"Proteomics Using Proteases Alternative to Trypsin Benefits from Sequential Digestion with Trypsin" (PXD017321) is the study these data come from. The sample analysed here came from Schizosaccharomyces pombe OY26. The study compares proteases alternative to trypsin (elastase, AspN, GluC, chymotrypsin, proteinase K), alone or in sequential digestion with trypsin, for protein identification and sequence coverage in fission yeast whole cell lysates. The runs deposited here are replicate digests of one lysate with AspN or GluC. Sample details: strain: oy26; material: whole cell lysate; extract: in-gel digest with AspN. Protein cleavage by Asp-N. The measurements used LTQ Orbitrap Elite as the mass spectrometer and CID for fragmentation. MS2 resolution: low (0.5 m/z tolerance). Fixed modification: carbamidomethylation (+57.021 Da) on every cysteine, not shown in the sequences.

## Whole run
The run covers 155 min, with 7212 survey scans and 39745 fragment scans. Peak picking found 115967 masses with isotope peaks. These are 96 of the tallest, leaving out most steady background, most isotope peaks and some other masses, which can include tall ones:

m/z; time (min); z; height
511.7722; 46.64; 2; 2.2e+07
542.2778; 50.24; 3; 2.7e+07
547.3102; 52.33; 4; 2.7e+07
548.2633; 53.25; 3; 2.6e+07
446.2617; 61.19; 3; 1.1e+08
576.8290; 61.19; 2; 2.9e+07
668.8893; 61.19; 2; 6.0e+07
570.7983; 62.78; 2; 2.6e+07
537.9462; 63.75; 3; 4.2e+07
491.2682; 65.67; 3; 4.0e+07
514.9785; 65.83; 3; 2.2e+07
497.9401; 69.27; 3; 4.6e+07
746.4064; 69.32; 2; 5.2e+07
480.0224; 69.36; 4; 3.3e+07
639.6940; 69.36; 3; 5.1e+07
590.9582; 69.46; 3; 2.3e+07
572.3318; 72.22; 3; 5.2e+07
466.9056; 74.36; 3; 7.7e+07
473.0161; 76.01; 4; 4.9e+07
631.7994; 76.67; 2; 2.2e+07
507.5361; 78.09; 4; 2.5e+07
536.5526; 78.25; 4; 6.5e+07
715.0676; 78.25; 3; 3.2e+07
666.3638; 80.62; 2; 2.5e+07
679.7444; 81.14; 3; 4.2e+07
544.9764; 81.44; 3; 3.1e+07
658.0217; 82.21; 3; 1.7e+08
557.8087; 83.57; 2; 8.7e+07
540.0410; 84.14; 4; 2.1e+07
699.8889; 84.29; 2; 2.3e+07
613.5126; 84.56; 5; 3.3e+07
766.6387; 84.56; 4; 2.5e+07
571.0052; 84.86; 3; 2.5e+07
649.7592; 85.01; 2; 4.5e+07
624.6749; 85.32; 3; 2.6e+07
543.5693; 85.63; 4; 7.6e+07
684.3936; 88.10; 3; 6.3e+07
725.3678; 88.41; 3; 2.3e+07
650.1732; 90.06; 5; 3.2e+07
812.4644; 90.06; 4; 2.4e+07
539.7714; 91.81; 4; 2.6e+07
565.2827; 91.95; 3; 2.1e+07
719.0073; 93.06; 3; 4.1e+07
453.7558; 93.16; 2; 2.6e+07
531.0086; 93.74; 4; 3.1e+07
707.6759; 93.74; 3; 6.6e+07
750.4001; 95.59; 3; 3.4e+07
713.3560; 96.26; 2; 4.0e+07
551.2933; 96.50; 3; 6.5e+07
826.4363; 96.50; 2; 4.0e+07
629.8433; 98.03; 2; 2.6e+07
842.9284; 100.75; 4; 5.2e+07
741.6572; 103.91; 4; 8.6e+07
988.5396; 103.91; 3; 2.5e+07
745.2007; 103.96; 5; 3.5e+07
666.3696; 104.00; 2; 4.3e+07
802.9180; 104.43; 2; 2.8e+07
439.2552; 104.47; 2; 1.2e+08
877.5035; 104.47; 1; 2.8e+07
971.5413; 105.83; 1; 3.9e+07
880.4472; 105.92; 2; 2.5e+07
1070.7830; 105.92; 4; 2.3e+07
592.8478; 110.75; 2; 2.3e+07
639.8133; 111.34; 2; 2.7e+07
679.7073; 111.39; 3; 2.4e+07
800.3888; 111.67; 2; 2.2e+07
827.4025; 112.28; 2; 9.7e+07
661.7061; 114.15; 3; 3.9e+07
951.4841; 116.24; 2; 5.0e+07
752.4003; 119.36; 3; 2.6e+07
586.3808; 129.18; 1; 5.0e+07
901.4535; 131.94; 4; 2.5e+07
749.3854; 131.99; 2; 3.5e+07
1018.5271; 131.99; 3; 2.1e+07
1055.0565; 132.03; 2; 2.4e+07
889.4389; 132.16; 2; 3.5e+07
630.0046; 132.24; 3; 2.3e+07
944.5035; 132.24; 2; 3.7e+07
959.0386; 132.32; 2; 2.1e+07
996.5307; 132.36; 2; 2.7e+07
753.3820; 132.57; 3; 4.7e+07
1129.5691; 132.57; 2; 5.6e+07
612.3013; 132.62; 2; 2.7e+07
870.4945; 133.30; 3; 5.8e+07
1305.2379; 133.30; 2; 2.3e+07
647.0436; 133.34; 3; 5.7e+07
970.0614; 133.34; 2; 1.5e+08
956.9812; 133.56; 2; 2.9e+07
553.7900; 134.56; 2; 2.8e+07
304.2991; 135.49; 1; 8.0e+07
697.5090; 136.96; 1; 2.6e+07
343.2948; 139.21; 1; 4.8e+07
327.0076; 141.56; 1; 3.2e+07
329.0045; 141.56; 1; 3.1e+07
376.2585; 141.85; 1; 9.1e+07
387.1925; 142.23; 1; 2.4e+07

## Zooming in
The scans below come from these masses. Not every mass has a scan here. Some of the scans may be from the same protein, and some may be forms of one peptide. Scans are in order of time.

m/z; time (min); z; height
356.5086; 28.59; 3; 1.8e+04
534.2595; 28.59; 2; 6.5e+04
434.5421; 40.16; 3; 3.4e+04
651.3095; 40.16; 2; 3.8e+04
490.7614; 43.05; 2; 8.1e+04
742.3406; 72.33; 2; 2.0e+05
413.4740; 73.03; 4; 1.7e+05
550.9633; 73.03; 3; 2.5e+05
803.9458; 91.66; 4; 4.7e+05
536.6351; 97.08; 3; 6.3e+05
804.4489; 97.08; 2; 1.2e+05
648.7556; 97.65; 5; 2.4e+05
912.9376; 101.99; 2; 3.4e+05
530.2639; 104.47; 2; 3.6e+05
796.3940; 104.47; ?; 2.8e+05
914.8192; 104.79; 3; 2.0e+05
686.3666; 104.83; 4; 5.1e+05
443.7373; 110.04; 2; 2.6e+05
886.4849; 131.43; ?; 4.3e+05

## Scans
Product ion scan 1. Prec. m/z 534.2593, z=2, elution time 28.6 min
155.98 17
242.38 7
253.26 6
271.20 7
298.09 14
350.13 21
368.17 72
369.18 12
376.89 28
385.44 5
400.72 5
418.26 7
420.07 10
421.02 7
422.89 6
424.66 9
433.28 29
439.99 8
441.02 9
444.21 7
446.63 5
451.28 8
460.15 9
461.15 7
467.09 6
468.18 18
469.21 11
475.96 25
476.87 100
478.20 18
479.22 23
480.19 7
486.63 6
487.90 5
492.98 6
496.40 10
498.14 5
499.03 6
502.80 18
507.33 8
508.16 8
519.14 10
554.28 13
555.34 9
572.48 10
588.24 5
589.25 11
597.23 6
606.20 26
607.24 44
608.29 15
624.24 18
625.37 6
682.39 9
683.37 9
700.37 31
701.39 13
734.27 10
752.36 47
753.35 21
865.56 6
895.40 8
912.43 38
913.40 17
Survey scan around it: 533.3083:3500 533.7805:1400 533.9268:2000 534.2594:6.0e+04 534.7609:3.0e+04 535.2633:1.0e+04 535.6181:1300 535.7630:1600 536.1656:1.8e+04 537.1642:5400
Peptide matches:
#1 DSIKQQPDH (prob. 0.99)
Identified fragments: y8^2+ 476.87, y3 368.17, y6 752.36, y5-NH3 607.24, b8 912.43, b6 700.37, y7^2+ 433.28, y6^2+ 376.89, y4-NH3 479.22, y3-H2O 350.13, y6 13C 753.35, y5 624.24, y4-H2O 478.20, y1 155.98, b8 13C 913.40, y5-NH3 13C 608.29, b3-H2O 298.09, b5-H2O 554.28, b6 13C 701.39, y3 13C 369.18, b6-NH3 683.37, b6-H2O 682.39, b8-NH3 895.40, y4-NH3 13C 480.19, y2 271.20, b4 444.21, y7 865.56, y5 13C 625.37

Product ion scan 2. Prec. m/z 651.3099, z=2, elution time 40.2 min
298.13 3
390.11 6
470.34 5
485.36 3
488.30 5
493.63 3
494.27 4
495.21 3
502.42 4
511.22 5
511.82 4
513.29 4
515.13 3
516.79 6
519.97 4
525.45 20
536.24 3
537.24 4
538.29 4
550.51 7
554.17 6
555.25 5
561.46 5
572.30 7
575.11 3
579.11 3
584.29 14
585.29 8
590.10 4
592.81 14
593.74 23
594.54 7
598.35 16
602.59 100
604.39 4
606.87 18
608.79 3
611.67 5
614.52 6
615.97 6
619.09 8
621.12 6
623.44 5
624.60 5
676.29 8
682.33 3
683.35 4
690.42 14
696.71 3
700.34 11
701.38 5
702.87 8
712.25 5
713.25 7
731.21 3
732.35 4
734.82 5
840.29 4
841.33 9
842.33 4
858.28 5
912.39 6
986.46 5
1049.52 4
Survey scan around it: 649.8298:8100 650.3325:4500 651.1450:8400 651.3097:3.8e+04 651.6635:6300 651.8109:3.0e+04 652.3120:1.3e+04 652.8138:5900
Against scan 1, the neutral mass is about 234.10 Da heavier. Recurring here: that scan's b6 and b8. Moved by the same mass, divided by the ion's charge: scan 1's y1 to 390.11 (y3 here), y5 to 858.28 (y7 here), y6 to 986.46 (y8 here), y8^2+ to 593.74 (y10^2+ here).
Peptide matches:
#1 DSIKQQPDHYA (prob. 0.99)
Identified fragments: y10^2+ 593.74, b9^2+ 525.45, b10^2+ 606.87, y5-H2O 584.29, b6 700.34, y7-NH3 841.33, y6-NH3 713.25, b5 572.30, b8 912.39, y3 390.11, y6-H2O 712.25, y8 986.46, y7 858.28, b6 13C 701.38, b9 1049.52, y7-NH3 13C 842.33, b6-NH3 683.35, b3-H2O 298.13, b6-H2O 682.33

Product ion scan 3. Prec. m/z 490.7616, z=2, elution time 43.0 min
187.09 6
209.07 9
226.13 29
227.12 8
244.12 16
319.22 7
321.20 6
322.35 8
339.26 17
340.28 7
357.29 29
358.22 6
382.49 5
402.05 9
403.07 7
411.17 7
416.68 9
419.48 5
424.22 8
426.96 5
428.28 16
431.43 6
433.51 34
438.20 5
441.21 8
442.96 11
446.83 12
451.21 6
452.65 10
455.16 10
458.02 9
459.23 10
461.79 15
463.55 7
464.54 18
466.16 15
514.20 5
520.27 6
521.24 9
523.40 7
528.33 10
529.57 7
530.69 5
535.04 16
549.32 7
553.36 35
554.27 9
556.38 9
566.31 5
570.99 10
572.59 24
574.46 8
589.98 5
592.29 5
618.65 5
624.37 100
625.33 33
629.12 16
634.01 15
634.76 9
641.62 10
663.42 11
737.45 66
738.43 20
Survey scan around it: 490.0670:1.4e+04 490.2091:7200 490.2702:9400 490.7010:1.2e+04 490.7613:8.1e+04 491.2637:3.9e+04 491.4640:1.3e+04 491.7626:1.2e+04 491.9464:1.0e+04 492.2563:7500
Peptide matches:
#1 DKIASFGSR (prob. 0.99)
Identified fragments: y6 624.37, y7 737.45, y5 553.36, y8^2+ 433.51, y6 13C 625.33, b3 357.29, b2-H2O 226.13, y7 13C 738.43, b3-H2O 339.26, b2 244.12, b4 428.28, y4 466.16, y5 13C 554.27, y3 319.22, b3 13C 358.22

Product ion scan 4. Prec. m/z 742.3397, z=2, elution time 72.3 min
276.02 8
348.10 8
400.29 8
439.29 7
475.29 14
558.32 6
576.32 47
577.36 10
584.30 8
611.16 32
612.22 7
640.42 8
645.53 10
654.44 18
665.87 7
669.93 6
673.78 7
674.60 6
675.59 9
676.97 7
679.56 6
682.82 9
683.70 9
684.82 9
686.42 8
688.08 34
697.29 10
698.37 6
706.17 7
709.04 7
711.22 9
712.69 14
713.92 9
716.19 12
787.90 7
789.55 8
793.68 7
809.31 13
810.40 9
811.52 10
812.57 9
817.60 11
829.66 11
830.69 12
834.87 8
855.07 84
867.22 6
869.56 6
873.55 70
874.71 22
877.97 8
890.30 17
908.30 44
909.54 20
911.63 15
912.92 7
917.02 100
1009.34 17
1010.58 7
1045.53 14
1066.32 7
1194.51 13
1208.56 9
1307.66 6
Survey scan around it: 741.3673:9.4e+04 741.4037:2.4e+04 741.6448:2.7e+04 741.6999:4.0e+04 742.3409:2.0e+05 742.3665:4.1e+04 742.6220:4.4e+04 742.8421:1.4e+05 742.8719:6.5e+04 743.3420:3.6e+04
Peptide matches:
#1 DCYGDPTVTGKIGT (prob. 0.99)
Identified fragments: y9 873.55, y6 576.32, b8 908.30, b5 611.16, y9 13C 874.71, b12^2+ 654.44, b9 1009.34, b8-H2O 890.30, y5 475.29, y11 1045.53, b11 1194.51, b7 809.31, y6 13C 577.36, b13^2+ 682.82, y12 1208.56, y4-H2O 400.29, b2 276.02, b5 13C 612.22, b3 439.29, b10 1066.32, y6-H2O 558.32, b12 1307.66

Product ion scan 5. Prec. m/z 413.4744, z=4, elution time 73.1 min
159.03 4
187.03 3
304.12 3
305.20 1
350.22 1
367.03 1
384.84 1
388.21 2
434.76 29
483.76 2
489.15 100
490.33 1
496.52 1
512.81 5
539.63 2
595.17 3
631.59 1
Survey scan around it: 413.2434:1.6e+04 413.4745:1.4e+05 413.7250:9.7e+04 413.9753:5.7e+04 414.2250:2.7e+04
Peptide matches:
#1 DAYIFNRHFVIAKG (prob. 0.90)
Identified fragments: y12^3+ 489.15, y11^3+ 434.76, a2 159.03, y10^2+ 595.17, y4 388.21

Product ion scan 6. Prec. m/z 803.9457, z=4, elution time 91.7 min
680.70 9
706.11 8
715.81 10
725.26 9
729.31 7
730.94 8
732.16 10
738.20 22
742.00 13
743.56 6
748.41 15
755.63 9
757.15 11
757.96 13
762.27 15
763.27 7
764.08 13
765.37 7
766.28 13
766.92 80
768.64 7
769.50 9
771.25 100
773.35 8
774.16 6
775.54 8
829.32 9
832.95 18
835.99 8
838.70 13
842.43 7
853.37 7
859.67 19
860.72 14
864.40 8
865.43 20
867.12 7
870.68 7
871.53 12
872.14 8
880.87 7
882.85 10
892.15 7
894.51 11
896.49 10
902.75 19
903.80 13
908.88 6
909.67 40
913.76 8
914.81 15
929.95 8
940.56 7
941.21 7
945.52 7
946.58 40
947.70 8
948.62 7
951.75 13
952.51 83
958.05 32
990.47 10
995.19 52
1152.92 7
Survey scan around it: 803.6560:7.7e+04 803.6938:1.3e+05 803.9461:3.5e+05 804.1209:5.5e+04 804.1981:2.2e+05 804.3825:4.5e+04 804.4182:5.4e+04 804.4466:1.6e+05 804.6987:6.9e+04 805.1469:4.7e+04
Peptide matches:
#1 DQIEFFKAGSALNLIREKAHSGVVNQKVI with an M+1 precursor (prob. 0.65)
#2 anything else (prob. 0.35)
Identified fragments: y25^3+ 909.67, b17-H2O^2+ 958.05, b16^2+ 902.75, b6-H2O 762.27, b6-H2O 13C 763.27

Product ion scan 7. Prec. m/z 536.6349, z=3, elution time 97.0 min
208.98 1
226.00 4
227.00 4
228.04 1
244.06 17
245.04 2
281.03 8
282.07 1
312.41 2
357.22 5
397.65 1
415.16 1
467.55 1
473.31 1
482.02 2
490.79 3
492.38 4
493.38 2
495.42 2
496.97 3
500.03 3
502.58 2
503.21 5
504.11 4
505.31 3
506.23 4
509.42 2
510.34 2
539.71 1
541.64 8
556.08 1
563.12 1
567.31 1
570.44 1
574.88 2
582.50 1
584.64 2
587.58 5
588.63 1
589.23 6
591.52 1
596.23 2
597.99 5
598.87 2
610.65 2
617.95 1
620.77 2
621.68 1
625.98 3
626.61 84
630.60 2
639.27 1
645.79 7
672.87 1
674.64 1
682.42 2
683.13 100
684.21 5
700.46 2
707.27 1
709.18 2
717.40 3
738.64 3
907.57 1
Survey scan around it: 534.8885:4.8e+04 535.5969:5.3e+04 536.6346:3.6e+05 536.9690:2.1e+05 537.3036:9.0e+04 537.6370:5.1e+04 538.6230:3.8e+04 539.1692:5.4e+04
Peptide matches:
#1 DQLGLPFHLKGVQVG (prob. 0.99)
Identified fragments: y13^2+ 683.13, y12^2+ 626.61, b2 244.06, y10^2+ 541.64, y11^2+ 597.99, y6 587.58, b3 357.22, b13^2+ 717.40, y6 13C 588.63

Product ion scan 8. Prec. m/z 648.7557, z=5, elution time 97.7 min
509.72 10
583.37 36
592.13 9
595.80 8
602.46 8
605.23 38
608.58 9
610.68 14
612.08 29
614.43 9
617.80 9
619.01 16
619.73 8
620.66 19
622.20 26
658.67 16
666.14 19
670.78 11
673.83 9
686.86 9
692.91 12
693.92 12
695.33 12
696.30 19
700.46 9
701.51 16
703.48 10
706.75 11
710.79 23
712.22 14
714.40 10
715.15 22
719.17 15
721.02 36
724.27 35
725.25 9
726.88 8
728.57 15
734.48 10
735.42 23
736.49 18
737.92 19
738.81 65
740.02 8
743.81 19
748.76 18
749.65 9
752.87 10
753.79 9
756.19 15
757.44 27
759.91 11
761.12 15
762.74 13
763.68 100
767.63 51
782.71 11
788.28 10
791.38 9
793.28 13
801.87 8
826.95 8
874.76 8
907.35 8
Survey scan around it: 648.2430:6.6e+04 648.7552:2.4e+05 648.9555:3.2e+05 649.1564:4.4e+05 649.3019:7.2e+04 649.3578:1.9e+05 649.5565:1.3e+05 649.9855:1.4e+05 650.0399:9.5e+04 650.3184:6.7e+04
Peptide matches:
#1 DAYIFNRHFVIAKGDQLGLPFHLKGVQVG (prob. 0.90)
Identified fragments: b6 724.27, b6 13C 725.25, y7 700.46

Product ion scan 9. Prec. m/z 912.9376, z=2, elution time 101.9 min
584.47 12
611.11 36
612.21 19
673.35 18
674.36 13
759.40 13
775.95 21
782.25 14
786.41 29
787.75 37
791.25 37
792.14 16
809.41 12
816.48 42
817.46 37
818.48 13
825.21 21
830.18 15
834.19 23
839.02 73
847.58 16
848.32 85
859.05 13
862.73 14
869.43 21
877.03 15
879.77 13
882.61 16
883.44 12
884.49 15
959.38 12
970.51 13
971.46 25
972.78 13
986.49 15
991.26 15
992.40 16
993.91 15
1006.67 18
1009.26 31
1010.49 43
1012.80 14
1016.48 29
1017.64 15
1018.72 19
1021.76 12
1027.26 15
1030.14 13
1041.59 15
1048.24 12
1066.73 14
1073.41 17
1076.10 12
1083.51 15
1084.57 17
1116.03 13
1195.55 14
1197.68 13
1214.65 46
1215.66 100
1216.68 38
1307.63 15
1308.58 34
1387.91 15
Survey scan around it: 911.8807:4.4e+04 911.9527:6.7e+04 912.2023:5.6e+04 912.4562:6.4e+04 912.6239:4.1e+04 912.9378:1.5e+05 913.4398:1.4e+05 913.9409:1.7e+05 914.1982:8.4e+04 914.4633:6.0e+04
Relative to scan 4, this peptide measures about 341.20 Da heavier. The peaks in common include scan 4's b5, b7, b9 and b12. Shifted by that mass: that scan's y5 to 816.48 (y8 here), y9 to 1214.65 (y12 here).
Peptide matches:
#1 DCYGDPTVTGKIGTDIL (prob. 0.90)
Identified fragments: y12 1214.65, y8 816.48, b7-H2O 791.25, b5 611.11, b9 1009.26, y10 1016.48, b7-H2O 13C 792.14, b12 1307.63, b9-H2O 991.26, y10 13C 1017.64, y7 759.40, b7 809.41

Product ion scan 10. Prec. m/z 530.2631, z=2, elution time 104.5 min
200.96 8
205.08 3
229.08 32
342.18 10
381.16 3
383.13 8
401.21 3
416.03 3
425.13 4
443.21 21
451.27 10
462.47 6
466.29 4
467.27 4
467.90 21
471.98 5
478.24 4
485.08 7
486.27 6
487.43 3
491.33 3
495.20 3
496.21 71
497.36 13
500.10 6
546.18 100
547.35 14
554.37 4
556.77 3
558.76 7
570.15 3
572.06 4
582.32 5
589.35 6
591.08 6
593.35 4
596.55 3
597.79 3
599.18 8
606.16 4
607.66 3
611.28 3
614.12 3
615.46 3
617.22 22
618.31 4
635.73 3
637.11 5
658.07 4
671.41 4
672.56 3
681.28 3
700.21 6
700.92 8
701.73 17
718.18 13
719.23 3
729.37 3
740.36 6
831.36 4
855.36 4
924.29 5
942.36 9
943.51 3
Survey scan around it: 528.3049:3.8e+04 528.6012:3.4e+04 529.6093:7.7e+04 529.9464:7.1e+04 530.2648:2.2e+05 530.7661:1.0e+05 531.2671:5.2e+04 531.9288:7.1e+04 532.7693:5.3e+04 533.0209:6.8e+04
Peptide matches:
#1 DLLTAPEDSV (prob. 0.99)
Identified fragments: y5 546.18, b5-H2O 496.21, b2 229.08, y6 617.22, b4 443.21, y5 13C 547.35, b5-H2O 13C 497.36, y7 718.18, b3 342.18, b9 942.36, y6-H2O 599.18, a2 200.96, b7 740.36, y7-H2O 700.21, b9-H2O 924.29, b8 855.36, y8 831.36, b4-H2O 425.13, b6-H2O 593.35, y6 13C 618.31, y2 205.08, b6 611.28, y7 13C 719.23, b9 13C 943.51

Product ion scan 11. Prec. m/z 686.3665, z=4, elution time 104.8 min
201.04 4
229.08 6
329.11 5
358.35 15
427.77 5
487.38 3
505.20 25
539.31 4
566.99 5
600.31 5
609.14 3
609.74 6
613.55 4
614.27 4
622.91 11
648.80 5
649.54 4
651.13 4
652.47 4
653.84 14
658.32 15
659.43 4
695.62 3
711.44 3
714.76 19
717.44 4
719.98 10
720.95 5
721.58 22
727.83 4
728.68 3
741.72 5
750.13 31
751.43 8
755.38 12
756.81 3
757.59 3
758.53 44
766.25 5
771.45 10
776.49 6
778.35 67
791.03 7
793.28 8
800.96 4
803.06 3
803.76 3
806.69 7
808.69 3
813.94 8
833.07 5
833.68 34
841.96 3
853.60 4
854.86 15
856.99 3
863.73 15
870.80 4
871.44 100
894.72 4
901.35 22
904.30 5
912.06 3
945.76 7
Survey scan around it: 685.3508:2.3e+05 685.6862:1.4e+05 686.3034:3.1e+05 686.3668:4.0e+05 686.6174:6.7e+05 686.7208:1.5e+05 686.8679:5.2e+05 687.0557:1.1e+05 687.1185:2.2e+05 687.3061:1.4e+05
Peptide matches:
#1 DNKCSWIINLALAKCTPEQRVIL (prob. 0.99)
Identified fragments: b22^3+ 871.44, b21^3+ 833.68, y13^2+ 750.13, y12^2+ 714.76, y15^2+ 863.73, b3 358.35, y7 or y15-H2O^2+ 854.86, y11^2+ or b11^2+ 658.32, b15^2+ 894.72, y6 757.59

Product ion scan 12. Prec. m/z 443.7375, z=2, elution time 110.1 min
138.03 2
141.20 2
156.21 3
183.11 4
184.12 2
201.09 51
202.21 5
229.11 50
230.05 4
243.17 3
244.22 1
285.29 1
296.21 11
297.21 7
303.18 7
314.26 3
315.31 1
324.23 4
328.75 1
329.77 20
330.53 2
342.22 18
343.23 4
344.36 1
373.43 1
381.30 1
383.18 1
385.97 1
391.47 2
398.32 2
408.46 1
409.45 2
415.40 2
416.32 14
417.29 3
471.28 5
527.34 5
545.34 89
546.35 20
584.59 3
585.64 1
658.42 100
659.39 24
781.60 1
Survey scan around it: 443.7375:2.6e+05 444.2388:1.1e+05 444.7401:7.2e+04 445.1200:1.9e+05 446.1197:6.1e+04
Peptide matches:
#1 DLIELFH (prob. 0.99)
Identified fragments: y5 658.42, y4 545.34, a2 201.09, b2 229.11, y5 13C 659.39, y5^2+ 329.77, y4 13C 546.35, b3 342.22, y3 416.32, y2 303.18, b4 471.28, y4-H2O 527.34, b3-H2O 324.23, y1 156.21, y3 13C 417.29, a3 314.26, y3-H2O 398.32

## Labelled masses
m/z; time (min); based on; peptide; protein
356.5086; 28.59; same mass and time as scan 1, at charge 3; DSIKQQPDH; aco2
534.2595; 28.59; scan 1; DSIKQQPDH; aco2
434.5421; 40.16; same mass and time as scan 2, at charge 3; DSIKQQPDHYA; aco2
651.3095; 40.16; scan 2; DSIKQQPDHYA; aco2
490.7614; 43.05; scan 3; DKIASFGSR; aco2
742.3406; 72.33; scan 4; DCYGDPTVTGKIGT; fps1
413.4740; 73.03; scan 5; DAYIFNRHFVIAKG; aco2
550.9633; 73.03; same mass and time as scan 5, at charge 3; DAYIFNRHFVIAKG; aco2
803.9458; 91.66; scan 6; DQIEFFKAGSALNLIREKAHSGVVNQKVI with an M+1 precursor (uncertain); aco2, if the peptide is right
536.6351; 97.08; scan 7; DQLGLPFHLKGVQVG; aco2
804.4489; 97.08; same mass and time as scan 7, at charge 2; DQLGLPFHLKGVQVG; aco2
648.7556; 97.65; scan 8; DAYIFNRHFVIAKGDQLGLPFHLKGVQVG; aco2
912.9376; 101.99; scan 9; DCYGDPTVTGKIGTDIL; fps1
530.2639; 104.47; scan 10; DLLTAPEDSV; fps1
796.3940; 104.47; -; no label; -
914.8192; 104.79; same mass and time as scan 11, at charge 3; DNKCSWIINLALAKCTPEQRVIL; fps1
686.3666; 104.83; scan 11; DNKCSWIINLALAKCTPEQRVIL; fps1
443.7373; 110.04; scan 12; DLIELFH; fps1
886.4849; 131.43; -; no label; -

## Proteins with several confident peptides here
- Scans 1, 2, 3, 5, 7 and 8: 6 peptides of Aconitase-ribosomal protein bL21m fusion protein (aco2, Q9P7D4). These scans cover residues 803-842 and 848-856 of its 918 residues. Scan 6 may belong here too.
- Scans 4, 9, 10, 11 and 12: 5 peptides of Farnesyl pyrophosphate synthase (fps1, O14230). These scans cover residues 147-153, 166-175 and 239-278 of its 347 residues.